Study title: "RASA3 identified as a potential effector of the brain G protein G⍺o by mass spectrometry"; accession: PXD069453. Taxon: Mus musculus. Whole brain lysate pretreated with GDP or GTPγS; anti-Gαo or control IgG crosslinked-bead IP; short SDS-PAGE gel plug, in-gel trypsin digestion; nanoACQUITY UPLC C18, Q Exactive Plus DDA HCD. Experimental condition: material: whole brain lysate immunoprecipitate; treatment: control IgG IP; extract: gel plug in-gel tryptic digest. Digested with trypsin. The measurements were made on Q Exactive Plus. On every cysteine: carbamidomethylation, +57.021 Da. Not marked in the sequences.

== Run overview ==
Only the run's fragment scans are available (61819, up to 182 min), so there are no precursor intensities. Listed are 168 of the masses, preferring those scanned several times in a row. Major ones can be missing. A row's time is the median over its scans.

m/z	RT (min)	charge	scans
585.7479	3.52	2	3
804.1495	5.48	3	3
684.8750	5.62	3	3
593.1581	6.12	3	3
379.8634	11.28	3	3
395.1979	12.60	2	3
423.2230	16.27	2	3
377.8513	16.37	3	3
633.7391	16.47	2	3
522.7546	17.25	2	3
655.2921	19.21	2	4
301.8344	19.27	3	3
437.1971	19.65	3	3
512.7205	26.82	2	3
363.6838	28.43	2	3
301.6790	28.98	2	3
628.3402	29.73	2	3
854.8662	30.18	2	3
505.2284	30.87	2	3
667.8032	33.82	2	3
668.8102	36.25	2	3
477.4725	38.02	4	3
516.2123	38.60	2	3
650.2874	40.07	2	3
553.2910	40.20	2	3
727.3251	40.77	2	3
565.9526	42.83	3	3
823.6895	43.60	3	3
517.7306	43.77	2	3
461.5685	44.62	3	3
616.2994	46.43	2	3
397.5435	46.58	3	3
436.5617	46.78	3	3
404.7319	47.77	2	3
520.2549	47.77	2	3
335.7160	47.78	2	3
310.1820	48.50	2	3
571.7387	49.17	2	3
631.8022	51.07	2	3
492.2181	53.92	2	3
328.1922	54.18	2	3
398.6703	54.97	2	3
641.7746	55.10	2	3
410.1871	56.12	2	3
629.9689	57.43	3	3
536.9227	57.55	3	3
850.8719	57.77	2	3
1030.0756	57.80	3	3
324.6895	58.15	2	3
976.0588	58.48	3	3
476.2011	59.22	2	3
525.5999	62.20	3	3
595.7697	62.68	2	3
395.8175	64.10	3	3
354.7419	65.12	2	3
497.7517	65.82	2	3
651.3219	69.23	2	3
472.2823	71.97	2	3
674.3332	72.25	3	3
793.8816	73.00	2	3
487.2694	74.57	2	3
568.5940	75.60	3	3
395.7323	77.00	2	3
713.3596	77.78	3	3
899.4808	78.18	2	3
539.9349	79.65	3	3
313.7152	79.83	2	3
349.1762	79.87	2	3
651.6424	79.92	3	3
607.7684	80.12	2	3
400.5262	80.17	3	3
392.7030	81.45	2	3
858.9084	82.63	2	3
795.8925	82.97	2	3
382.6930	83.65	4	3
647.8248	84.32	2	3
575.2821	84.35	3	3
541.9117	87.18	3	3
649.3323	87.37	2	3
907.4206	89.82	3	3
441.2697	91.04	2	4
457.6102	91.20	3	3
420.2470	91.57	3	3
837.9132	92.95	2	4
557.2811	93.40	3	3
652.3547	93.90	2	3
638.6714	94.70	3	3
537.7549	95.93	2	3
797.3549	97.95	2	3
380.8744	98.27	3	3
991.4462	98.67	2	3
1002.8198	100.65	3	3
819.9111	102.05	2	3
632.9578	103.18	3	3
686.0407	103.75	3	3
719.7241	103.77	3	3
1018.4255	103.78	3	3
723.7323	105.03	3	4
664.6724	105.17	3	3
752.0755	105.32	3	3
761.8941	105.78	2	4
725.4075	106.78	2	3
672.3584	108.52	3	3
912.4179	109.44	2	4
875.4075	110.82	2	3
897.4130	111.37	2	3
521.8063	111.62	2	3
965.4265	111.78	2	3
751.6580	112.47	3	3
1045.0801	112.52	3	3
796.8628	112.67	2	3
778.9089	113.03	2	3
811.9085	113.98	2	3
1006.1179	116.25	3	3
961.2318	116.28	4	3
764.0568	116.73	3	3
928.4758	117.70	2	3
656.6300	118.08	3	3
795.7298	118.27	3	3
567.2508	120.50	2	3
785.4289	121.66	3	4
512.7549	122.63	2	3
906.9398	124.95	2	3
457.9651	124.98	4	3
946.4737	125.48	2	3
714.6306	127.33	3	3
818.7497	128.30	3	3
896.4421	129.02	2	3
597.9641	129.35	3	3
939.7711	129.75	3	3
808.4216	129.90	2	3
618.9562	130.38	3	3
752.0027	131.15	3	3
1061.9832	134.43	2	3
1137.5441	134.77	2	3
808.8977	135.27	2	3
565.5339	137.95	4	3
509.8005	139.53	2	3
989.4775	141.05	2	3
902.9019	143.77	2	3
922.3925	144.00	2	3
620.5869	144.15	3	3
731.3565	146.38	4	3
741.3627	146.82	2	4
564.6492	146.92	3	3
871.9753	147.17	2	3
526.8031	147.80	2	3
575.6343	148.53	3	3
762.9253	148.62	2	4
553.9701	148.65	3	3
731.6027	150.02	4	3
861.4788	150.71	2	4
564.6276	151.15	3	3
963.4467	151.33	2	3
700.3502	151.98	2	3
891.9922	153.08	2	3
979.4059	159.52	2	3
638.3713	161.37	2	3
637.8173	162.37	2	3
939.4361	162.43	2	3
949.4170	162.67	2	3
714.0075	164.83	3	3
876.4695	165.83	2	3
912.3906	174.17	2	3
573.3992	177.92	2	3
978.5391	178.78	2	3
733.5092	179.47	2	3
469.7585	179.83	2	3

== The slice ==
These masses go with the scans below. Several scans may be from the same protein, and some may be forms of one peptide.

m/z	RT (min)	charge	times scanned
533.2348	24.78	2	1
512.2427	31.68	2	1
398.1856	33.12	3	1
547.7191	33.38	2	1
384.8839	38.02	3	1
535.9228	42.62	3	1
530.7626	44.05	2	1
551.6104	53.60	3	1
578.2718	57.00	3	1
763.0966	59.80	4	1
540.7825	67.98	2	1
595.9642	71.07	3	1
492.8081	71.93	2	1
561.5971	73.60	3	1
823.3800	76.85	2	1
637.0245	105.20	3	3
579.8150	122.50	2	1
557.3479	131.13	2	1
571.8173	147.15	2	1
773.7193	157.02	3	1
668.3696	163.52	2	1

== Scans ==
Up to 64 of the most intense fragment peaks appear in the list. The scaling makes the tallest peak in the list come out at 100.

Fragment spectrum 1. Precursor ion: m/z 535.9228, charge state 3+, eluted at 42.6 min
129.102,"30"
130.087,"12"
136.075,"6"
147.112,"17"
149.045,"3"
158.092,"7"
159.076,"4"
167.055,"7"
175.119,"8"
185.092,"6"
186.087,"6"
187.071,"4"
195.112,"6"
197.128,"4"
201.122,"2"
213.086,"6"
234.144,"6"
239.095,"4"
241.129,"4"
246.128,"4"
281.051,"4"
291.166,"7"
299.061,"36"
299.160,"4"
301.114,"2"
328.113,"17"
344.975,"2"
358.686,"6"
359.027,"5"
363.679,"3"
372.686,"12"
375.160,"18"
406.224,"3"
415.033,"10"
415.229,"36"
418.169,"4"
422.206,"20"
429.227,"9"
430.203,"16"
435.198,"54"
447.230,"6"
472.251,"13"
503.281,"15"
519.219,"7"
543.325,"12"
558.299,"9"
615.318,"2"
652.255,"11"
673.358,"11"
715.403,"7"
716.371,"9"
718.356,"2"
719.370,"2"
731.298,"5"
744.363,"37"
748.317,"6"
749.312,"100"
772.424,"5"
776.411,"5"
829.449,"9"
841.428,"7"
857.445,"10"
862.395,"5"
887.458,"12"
Peak annotations:
  147.112 y1 +K
  234.144 y2 +S
  291.166 y3 +G
  422.206 y4 +M
  652.255 y6 +DD
  749.312 y7 +P
  375.160 y7(2+)
  862.395 y8 +I
  158.092 b3(2+) +TRG
  430.203 b4 +D
  558.299 b5 +K
  615.318 b6 +G
  744.363 b7 +E
  372.686 b7(2+)
  857.445 b8 +I
  429.227 b8(2+)
  129.102 y1-18
  130.087 y1-17
  519.219 y5-18
  731.298 y7-18
  241.129 b2-17
  299.160 b6-18(2+)
  363.679 b7-18(2+)
  716.371 a7
  829.449 a8
  159.076 int(GE-28)
  185.092 int(PD-28)
  187.071 int(GE)
  213.086 int(PD)
  328.113 int(PDD)
Rank 1: TRGDKGEIPDDMGSK
Conf.: 0.99
Source protein: Disks large homolog 1 (Dlg1, Q811D0)
Another precursor seems to contribute: NADVELQQR, 2+, precursor 536.77. Ions: y1 175.119, b2 186.087, b3 301.114, y5 673.358, y6 772.424, y7 887.458

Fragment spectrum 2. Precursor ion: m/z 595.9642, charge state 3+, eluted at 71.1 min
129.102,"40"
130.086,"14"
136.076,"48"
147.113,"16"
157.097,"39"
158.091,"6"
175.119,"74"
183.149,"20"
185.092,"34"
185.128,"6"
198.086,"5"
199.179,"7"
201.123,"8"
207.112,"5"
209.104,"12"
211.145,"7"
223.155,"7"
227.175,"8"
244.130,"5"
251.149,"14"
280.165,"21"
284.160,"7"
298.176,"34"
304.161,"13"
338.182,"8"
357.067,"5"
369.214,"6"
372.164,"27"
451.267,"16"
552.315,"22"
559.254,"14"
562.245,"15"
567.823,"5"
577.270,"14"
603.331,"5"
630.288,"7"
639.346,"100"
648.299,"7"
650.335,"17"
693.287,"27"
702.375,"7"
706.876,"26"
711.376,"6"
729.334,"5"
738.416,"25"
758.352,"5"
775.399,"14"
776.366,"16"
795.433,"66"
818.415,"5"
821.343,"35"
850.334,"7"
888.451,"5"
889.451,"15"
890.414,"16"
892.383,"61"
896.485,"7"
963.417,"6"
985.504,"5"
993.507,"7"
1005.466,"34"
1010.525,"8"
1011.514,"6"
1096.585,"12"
Peak annotations:
  175.119 y1 +R
  338.182 y2 +Y
  451.267 y3 +L
  552.315 y4 +T
  639.346 y5 +S
  738.416 y6 +V
  795.433 y7 +G
  896.485 y8 +T
  1010.525 y9 +N
  244.130 b2 +KD
  577.270 b5 +TMT
  648.299 b6 +A
  776.366 b7 +Q
  890.414 b8 +N
  158.091 y1-17
  993.507 y9-17
  559.254 b5-18
  630.288 b6-18
  758.352 b7-18
  129.102 int(GV-28)
  157.097 int(GV)
  136.076 imm(Y)
Rank 1: KDTMTAQNTGVSTLYR
Conf.: 0.99
Source protein: Catenin delta-2 (Ctnnd2, O35927)
Another precursor seems to contribute: SPLAQMEEER, 2+, precursor 595.28. Ions: b2 185.092, b3 298.176, y2 304.161, b4 369.214, y4 562.245, y5 693.287, y6 821.343, y7 892.383, y8 1005.466

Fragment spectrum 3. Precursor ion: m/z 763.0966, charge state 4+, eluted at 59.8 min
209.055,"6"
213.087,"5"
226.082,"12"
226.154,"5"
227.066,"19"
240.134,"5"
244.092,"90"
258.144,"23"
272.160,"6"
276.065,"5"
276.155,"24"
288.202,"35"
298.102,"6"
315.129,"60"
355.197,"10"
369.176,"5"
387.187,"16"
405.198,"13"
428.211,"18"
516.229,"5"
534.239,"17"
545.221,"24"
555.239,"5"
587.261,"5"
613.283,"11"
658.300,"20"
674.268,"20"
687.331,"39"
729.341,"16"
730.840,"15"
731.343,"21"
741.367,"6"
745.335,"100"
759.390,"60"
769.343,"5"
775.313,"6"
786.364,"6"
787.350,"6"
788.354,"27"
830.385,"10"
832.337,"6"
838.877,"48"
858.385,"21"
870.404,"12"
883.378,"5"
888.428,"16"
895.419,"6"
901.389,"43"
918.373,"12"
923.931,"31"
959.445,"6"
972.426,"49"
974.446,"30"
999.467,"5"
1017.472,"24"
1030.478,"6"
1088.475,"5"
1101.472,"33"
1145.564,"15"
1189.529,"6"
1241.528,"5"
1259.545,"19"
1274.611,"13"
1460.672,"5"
Peak annotations: -
Rank 1: unassigned

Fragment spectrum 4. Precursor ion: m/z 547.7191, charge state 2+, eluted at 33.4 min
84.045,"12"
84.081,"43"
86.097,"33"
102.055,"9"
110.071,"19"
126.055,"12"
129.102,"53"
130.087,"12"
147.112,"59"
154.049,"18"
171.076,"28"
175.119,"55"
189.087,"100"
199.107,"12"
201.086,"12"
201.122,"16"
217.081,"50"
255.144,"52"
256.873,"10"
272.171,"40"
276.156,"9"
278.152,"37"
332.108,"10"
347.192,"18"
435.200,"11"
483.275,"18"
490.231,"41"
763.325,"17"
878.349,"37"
Peak annotations:
  147.112 y1 +K
  278.152 y2 +M
  490.231 y4 +PD
  763.325 y7 +GDT
  878.349 y8 +D
  217.081 b2 +SE
  332.108 b3 +D
  129.102 y1-18
  130.087 y1-17
  189.087 a2
  199.107 int(TP)
  84.045 imm(E-18)
  84.081 imm(K-17)
  102.055 imm(E)
Rank 1: SEDGDTPDMK
Conf.: 0.99
Source protein: Ryanodine receptor 2 (Ryr2, E9Q401)

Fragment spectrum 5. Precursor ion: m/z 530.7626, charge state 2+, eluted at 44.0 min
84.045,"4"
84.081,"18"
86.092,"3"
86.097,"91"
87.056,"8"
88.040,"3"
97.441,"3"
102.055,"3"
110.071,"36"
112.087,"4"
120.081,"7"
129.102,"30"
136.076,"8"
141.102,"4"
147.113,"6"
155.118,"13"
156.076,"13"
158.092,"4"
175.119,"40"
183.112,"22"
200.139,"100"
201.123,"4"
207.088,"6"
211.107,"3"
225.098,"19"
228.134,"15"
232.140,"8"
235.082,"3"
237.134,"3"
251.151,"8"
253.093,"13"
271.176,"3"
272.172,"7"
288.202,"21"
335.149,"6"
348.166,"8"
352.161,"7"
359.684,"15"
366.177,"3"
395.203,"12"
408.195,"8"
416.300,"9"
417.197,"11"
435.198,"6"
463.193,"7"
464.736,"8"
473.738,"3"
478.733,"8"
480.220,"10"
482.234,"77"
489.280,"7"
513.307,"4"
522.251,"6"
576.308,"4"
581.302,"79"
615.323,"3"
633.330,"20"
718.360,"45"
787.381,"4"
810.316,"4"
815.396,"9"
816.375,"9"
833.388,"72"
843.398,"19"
Peak annotations:
  175.119 y1 +R
  232.140 y2 +G
  395.203 y3 +Y
  482.234 y4 +S
  581.302 y5 +V
  718.360 y6 +H
  359.684 y6(2+)
  833.388 y7 +N[+0.9840]
  417.197 y7(2+)
  473.738 y8(2+) +L
  228.134 b2 +NL
  480.220 b4 +N[+0.9840]H
  158.092 y1-17
  408.195 y7-18(2+)
  464.736 y8-18(2+)
  211.107 b2-17
  463.193 b4-17
  87.056 a1
  200.139 a2
  522.251 precursor-17(2+)
  225.098 int(N[+0.9840]H-28)
  237.134 int(HV)
  253.093 int(N[+0.9840]H)
  352.161 int(N[+0.9840]HV)
  366.177 int(LN[+0.9840]H)
  86.097 imm(L/I)
  110.071 imm(H)
  112.087 imm(R-17)
  136.076 imm(Y)
Rank 1: NLN[+0.9840]HVSYGR
Conf.: 0.99
Source protein: Glutamate dehydrogenase 1, mitochondrial (Glud1, P26443)

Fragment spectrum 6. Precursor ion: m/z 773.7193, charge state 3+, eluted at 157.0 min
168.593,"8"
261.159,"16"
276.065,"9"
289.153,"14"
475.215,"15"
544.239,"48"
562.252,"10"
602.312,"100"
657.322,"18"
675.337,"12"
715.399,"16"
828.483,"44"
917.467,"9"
Peak annotations:
  602.312 y6
  715.399 y7 +I
  828.483 y8 +L
  289.153 b2 +[+26.0157]-VY
  475.215 b4 +EG
  562.252 b5 +S
  675.337 b6 +I
  917.467 b8 +LE
  544.239 b5-18
  657.322 b6-18
  261.159 a2
  276.065 int(DC)
Rank 1: [+26.0157]-VYEGSILEADCDILIPAASEK
Conf.: 0.40
Source protein: Glutamate dehydrogenase 1, mitochondrial (Glud1, P26443), if the peptide is right

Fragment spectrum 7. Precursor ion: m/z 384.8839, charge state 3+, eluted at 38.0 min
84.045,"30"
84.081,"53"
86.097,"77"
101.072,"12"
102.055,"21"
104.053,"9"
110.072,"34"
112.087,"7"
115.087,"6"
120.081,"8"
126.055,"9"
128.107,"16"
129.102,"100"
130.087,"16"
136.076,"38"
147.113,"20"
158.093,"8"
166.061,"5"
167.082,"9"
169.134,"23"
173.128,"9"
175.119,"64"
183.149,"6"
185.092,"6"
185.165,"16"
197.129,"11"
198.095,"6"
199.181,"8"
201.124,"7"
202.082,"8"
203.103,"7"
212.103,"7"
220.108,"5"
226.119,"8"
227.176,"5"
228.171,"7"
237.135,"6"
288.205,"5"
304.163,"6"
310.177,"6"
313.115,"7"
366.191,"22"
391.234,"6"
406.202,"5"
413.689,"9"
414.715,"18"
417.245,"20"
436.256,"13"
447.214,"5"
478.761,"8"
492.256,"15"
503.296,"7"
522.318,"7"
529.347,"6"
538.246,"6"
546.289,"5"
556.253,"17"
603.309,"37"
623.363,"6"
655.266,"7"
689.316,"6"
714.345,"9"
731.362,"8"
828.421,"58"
Peak annotations:
  175.119 y1 +R
  304.163 y2 +E
  417.245 y3 +L
  546.289 y4 +E
  603.309 y5 +G
  731.362 y6 +Q
  366.191 y6(2+)
  828.421 y7 +P
  414.715 y7(2+)
  478.761 y8(2+) +K
  197.129 b2 +PV
  158.093 y1-17
  714.345 y6-17
  406.202 y7-17(2+)
  169.134 a2
  84.045 imm(E-18)
  84.081 imm(K-17)
  86.097 imm(L/I)
  101.072 imm(Q)
  102.055 imm(E)
  112.087 imm(R-17)
Rank 1: PVKPQGELER
Conf.: 0.99
Source protein: Myosin-10 (Myh10, Q5SV64)

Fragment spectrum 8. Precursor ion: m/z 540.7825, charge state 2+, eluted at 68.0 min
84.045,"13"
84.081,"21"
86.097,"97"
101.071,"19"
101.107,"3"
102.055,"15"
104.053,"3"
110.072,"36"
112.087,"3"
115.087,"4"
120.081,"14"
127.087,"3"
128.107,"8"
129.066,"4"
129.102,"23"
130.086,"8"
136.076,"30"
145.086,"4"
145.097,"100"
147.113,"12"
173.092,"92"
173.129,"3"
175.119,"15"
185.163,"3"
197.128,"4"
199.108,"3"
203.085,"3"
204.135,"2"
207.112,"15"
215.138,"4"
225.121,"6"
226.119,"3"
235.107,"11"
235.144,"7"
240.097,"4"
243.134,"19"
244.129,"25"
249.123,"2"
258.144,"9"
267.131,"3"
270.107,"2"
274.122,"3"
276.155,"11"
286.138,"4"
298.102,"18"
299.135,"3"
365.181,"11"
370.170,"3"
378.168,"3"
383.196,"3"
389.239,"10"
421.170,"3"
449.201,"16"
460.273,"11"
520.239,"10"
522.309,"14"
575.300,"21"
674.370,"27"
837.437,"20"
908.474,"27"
Peak annotations:
  147.113 y1 +K
  276.155 y2 +E
  389.239 y3 +I
  460.273 y4 +A
  575.300 y5 +N[+0.9840]
  674.370 y6 +V
  837.437 y7 +Y
  908.474 y8 +A
  173.092 b2 +TA
  244.129 b3 +A
  129.102 y1-18
  130.086 y1-17
  258.144 y2-18
  226.119 b3-18
  145.097 a2
  207.112 int(AY-28)
  215.138 int(IE-28)
  225.121 int(IE-18)
  235.107 int(AY)
  243.134 int(IE)
  286.138 int(VN[+0.9840]A)
  378.168 int(YVN[+0.9840])
  449.201 int(AYVN[+0.9840])
  84.045 imm(E-18)
  84.081 imm(K-17)
  86.097 imm(L/I)
  101.107 imm(K)
  102.055 imm(E)
  136.076 imm(Y)
Rank 1: TAAYVN[+0.9840]AIEK
Conf.: 0.99
Source protein: Glutamate dehydrogenase 1, mitochondrial (Glud1, P26443)

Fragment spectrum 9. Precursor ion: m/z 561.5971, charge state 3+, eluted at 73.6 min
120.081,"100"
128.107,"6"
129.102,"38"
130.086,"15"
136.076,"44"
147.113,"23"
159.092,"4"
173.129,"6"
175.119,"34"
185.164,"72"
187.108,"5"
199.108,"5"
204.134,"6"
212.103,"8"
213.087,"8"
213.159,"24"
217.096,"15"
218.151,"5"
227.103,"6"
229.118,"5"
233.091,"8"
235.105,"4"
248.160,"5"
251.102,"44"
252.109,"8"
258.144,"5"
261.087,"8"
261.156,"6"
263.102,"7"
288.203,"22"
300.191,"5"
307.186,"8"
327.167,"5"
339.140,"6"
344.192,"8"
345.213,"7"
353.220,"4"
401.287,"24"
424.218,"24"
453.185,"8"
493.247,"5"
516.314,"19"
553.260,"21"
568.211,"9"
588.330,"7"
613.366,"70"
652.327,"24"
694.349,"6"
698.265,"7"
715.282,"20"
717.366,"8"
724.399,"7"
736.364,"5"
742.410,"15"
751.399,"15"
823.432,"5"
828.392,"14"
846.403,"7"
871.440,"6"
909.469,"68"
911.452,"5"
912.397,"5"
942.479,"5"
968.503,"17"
Peak annotations:
  175.119 y1 +R
  288.203 y2 +I
  401.287 y3 +I
  516.314 y4 +D
  613.366 y5 +P
  307.186 y5(2+)
  742.410 y6 +E
  968.503 y8 +PE
  263.102 b2 +FD
  715.282 b6
  724.399 y6-18
  235.105 a2
  339.140 int(SNH)
  453.185 int(SNHN)
  120.081 imm(F)
Rank 1: FDSNHNPEEPDIIR
Conf.: 0.99
Source protein: Erbin (Erbin, Q80TH2)

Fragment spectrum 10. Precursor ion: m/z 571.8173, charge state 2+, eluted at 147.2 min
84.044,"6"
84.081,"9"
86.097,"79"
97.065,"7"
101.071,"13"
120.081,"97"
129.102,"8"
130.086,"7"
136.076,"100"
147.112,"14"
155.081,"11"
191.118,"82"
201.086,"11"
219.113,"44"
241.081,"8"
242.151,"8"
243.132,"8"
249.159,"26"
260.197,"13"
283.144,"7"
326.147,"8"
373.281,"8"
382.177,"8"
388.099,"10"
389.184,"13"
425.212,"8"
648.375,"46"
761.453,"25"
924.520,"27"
Peak annotations:
  147.112 y1 +K
  260.197 y2 +I
  373.281 y3 +L
  648.375 y6 +GSM
  761.453 y7 +L
  924.520 y8 +Y
  219.113 b2 +AF
  382.177 b3 +Y
  129.102 y1-18
  130.086 y1-17
  191.118 a2
  389.184 int(LGSM)
  84.081 imm(K-17)
  86.097 imm(L/I)
  120.081 imm(F)
  136.076 imm(Y)
Rank 1: AFYLGSMLIK
Conf.: 0.99
Source protein: Ankyrin repeat and sterile alpha motif domain-containing protein 1B (Anks1b, Q8BIZ1)

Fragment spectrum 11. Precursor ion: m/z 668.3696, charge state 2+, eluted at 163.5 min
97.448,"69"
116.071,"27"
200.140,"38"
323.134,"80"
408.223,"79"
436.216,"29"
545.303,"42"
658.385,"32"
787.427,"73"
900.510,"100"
Peak annotations:
  545.303 y4
  658.385 y5 +I
  787.427 y6 +E
  900.510 y7 +L
  323.134 b3 +[-17.0265]-QPN
  436.216 b4 +I
  408.223 a4
Rank 1: [-17.0265]-QPNILEILQER
Conf.: 0.99
Source protein: E3 ubiquitin-protein ligase HECW2 (Hecw2, Q6I6G8)

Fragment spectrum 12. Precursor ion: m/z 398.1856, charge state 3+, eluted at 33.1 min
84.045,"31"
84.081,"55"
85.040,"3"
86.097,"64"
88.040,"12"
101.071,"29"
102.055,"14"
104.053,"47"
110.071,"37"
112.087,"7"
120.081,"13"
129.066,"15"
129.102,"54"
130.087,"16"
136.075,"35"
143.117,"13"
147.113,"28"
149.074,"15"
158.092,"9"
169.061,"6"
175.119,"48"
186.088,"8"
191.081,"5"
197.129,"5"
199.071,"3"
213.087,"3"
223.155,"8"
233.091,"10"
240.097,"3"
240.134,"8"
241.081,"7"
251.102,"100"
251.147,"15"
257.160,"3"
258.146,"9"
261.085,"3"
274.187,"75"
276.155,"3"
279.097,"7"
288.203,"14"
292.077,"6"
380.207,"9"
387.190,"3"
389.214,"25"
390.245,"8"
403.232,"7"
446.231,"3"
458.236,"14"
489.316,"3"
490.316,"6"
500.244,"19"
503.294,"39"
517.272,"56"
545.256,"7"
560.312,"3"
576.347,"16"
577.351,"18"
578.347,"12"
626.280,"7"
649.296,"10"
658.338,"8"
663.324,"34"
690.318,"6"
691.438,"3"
Peak annotations: -
Rank 1: unknown

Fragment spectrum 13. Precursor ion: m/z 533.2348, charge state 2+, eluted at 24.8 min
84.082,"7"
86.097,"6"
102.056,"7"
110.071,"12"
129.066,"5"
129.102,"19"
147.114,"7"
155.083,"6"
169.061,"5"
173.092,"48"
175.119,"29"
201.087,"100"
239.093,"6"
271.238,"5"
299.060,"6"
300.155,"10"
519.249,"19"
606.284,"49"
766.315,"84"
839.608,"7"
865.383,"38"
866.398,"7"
Peak annotations:
  175.119 y1 +R
  519.249 y5
  606.284 y6 +S
  766.315 y7 +C
  865.383 y8 +V
  201.087 b2 +AE
  300.155 b3 +V
  173.092 a2
  102.056 imm(E)
Rank 1: AEVCSGTGER
Conf.: 0.99
Source protein: Ryanodine receptor 2 (Ryr2, E9Q401)

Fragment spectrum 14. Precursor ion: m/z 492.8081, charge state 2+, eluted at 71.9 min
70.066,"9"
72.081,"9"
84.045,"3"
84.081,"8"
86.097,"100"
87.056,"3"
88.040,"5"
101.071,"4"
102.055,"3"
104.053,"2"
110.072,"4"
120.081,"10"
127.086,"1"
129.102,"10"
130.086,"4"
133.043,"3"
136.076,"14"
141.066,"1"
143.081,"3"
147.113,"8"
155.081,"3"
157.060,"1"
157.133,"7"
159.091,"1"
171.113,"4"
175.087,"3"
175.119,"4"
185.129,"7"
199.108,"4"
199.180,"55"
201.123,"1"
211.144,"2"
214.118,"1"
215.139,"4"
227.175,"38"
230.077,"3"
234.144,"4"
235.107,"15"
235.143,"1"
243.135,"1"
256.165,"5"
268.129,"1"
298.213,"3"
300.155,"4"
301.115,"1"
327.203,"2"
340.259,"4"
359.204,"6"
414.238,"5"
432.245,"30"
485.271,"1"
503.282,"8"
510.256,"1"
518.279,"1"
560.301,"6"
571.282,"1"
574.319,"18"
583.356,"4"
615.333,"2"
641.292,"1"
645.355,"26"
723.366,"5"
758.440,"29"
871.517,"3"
Peak annotations:
  147.113 y1 +K
  234.144 y2 +S
  432.245 y4 +PT
  503.282 y5 +A
  574.319 y6 +A
  645.355 y7 +A
  758.440 y8 +L
  871.517 y9 +L
  227.175 b2 +IL
  340.259 b3 +L
  129.102 y1-18
  130.086 y1-17
  414.238 y4-18
  485.271 y5-18
  199.180 a2
  143.081 int(AA)
  157.133 int(LA-28)
  171.113 int(PT-28)
  185.129 int(LA)
  199.108 int(PT)
  214.118 int(AAA)
  256.165 int(LAA)
  298.213 int(LLA)
  327.203 int(LAAA)
  70.066 imm(P)
  84.081 imm(K-17)
  86.097 imm(L/I)
Rank 1: ILLAAAPTSK
Conf.: 0.99
Source protein: Striatin-interacting protein 1 (Strip1, Q8C079) (or a close relative)

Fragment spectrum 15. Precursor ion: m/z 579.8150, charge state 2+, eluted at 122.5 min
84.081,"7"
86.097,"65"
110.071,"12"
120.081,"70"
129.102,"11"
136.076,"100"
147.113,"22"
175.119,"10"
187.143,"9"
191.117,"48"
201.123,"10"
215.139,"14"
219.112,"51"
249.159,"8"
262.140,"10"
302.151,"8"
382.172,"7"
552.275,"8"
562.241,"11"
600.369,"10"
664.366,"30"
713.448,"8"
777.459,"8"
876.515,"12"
Compared with scan 10, this peptide measures about 16.00 Da heavier. The peaks in common include that scan's b2, b3 and y1. Moved by the same mass: that scan's y6 to 664.366, y7 to 777.459.
Peak annotations:
  147.113 y1 +K
  664.366 y6
  777.459 y7 +L
  219.112 b2 +AF
  382.172 b3 +Y
  552.275 b5 +LG
  129.102 y1-18
  600.369 y6-64
  713.448 y7-64
  876.515 y8-64
  191.117 a2
  84.081 imm(K-17)
  86.097 imm(L/I)
  120.081 imm(F)
  136.076 imm(Y)
Rank 1: AFYLGSM[+15.9949]LIK
Conf.: 0.99
Source protein: Ankyrin repeat and sterile alpha motif domain-containing protein 1B (Anks1b, Q8BIZ1)

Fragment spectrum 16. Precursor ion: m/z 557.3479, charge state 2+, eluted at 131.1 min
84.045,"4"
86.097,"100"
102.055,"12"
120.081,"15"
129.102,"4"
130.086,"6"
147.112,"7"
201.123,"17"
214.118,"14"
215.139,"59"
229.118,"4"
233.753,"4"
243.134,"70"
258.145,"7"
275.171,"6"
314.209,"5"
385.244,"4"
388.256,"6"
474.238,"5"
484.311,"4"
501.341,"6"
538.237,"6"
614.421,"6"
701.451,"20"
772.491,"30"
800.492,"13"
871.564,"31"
Peak annotations:
  147.112 y1 +K
  275.171 y2 +Q
  388.256 y3 +L
  501.341 y4 +L
  614.421 y5 +L
  701.451 y6 +S
  772.491 y7 +A
  871.564 y8 +V
  243.134 b2 +LE
  129.102 y1-18
  130.086 y1-17
  258.145 y2-17
  484.311 y4-17
  215.139 a2
  314.209 a3
  201.123 int(SL)
  229.118 int(EV)
  385.244 int(ASLL)
  84.045 imm(E-18)
  86.097 imm(L/I)
  102.055 imm(E)
Rank 1: LEVASLLLQK
Conf.: 0.99
Source protein: Ankyrin-3 (Ank3, G5E8K5)

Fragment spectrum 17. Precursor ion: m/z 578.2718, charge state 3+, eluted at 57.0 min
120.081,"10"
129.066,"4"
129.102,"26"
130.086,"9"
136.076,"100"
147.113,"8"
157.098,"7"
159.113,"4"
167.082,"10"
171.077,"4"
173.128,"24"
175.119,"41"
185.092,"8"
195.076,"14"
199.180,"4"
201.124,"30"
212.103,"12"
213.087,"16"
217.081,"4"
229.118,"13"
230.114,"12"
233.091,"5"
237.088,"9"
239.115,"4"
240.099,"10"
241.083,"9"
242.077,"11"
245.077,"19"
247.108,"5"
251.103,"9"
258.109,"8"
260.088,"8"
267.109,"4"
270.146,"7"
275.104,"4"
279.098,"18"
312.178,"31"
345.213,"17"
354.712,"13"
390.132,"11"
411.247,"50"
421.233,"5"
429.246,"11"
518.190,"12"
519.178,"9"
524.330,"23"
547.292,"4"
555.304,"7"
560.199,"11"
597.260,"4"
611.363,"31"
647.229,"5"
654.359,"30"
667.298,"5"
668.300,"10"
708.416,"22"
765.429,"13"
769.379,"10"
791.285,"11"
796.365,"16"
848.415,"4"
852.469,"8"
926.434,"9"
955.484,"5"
Peak annotations: -
Rank 1: not identified

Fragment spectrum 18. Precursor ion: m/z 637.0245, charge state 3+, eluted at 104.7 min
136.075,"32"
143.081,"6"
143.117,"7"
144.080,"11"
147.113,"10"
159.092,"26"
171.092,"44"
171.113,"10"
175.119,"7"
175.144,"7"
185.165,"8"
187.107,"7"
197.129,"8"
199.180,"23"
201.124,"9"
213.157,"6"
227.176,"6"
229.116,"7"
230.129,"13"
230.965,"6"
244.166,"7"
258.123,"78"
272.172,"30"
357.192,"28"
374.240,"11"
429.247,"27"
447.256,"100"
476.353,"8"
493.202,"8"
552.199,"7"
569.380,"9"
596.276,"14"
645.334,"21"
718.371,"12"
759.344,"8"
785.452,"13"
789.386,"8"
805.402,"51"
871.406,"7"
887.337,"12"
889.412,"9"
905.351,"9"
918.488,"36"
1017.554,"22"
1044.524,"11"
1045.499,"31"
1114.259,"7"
Peak annotations: -
Rank 1: no confident match

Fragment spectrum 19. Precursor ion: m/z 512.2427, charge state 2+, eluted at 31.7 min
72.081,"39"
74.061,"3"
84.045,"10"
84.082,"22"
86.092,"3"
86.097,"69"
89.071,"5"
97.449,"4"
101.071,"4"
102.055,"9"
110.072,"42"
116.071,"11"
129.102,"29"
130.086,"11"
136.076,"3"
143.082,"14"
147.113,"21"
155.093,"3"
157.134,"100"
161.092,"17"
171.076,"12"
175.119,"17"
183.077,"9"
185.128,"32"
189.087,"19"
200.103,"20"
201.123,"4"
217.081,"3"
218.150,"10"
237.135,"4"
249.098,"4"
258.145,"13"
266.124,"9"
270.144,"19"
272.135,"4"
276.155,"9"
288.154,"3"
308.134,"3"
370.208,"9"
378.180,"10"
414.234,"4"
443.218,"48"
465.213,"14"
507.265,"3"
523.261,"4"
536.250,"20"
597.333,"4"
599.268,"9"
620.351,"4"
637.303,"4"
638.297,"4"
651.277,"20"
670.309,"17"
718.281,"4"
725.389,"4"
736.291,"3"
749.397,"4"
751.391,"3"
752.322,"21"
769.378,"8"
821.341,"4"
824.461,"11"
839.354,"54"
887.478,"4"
Peak annotations:
  147.113 y1 +K
  218.150 y2 +A
  378.180 y3 +C
  465.213 y4 +S
  536.250 y5 +A
  651.277 y6 +D
  752.322 y7 +T
  839.354 y8 +S
  185.128 b2 +AL
  129.102 y1-18
  130.086 y1-17
  201.123 y2-17
  821.341 y8-18
  157.134 a2
  161.092 int(ST-28)
  171.076 int(ST-18)
  189.087 int(ST)
  217.081 int(TD)
  74.061 imm(T)
  84.082 imm(K-17)
  86.097 imm(L/I)
Rank 1: ALSTDASCAK
Conf.: 0.99
Source protein: Ephrin type-A receptor 4 (Epha4, Q03137)

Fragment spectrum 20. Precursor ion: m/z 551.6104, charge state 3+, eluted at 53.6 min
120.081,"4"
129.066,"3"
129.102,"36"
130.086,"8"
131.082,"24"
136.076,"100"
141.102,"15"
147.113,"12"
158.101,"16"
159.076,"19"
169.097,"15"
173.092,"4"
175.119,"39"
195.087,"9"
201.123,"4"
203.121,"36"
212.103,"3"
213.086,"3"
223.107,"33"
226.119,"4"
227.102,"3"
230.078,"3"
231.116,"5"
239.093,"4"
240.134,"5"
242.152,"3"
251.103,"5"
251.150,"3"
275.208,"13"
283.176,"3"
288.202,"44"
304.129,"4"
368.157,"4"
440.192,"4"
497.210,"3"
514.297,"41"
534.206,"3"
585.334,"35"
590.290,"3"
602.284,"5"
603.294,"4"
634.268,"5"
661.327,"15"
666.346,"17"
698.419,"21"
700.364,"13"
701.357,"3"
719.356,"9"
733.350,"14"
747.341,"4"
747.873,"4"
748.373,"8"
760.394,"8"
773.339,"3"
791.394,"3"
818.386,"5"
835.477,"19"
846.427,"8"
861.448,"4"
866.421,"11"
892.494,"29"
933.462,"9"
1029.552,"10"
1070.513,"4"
Peak annotations:
  175.119 y1 +R
  288.202 y2 +L
  514.297 y4 +PE
  585.334 y5 +A
  698.419 y6 +L
  835.477 y7 +H
  892.494 y8 +G
  1029.552 y9 +H
  666.346 y12(2+) +SSQ
  747.873 y13(2+) +Y
  791.394 y14(2+) +S
  159.076 b2 +AS
  304.129 b3-18
  131.082 a2
  141.102 int(AP-28)
  169.097 int(AP)
  195.087 int(HG)
  223.107 int(SY-28)
  227.102 int(PE)
  251.103 int(SY)
  251.150 int(HL)
  136.076 imm(Y)
Rank 1: ASYSSQHGHLAPELR
Conf.: 0.99
Source protein: Catenin delta-2 (Ctnnd2, O35927)

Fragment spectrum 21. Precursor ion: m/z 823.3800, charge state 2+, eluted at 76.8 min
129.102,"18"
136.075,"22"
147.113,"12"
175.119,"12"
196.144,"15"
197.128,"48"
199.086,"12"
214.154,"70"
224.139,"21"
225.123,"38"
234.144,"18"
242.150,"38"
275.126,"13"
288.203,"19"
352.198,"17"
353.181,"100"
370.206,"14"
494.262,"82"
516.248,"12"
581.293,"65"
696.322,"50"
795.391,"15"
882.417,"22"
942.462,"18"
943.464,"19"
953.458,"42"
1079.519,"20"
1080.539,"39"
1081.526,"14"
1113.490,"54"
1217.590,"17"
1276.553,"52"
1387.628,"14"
Peak annotations:
  147.113 y1 +K
  234.144 y2 +S
  494.262 y4 +PY
  581.293 y5 +S
  696.322 y6 +D
  795.391 y7 +V
  882.417 y8 +S
  953.458 y9 +A
  1113.490 y10 +C
  1276.553 y11 +Y
  242.150 b2 +QL
  370.206 b3 +Q
  129.102 y1-18
  224.139 b2-18
  225.123 b2-17
  352.198 b3-18
  353.181 b3-17
  516.248 b4-17
  214.154 a2
  136.075 imm(Y)
Rank 1: QLQYCASVDSPYSK
Conf.: 0.99
Source protein: Catenin delta-2 (Ctnnd2, O35927)

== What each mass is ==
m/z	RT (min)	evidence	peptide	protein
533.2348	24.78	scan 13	AEVCSGTGER	Ryr2
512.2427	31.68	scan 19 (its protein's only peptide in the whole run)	ALSTDASCAK	Epha4 (rests on one peptide)
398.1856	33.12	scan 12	unknown	-
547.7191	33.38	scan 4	SEDGDTPDMK	Ryr2
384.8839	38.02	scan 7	PVKPQGELER	Myh10
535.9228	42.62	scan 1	TRGDKGEIPDDMGSK	Dlg1
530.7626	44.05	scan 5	NLN[+0.9840]HVSYGR	Glud1
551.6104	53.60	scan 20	ASYSSQHGHLAPELR	Ctnnd2
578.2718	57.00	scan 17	unknown	-
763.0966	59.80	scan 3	unknown	-
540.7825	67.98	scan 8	TAAYVN[+0.9840]AIEK	Glud1
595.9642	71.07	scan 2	KDTMTAQNTGVSTLYR	Ctnnd2
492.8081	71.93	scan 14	ILLAAAPTSK	Strip1 (or a close relative)
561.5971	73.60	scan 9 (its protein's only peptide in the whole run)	FDSNHNPEEPDIIR	Erbin (rests on one peptide)
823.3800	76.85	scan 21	QLQYCASVDSPYSK	Ctnnd2
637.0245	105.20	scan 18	unknown	-
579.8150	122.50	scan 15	AFYLGSM[+15.9949]LIK	Anks1b
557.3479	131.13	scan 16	LEVASLLLQK	Ank3
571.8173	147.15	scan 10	AFYLGSMLIK	Anks1b
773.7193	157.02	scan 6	[+26.0157]-VYEGSILEADCDILIPAASEK (only a guess)	Glud1, if the peptide is right
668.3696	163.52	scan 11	[-17.0265]-QPNILEILQER	Hecw2

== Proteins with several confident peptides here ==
- Scans 2, 20 and 21: 3 peptides of Catenin delta-2 (Ctnnd2, O35927). These scans cover residues 394-408, 502-515 and 1132-1147 of its 1247 residues.
- Scans 4 and 13: 2 peptides of Ryanodine receptor 2 (Ryr2, E9Q401). These scans cover residues 1075-1084 and 4795-4804 of its 4966 residues.
- Scans 5 and 8: 2 peptides of Glutamate dehydrogenase 1, mitochondrial (Glud1, P26443). These scans cover residues 445-453 and 536-545 of its 558 residues. Scan 6 may belong here too.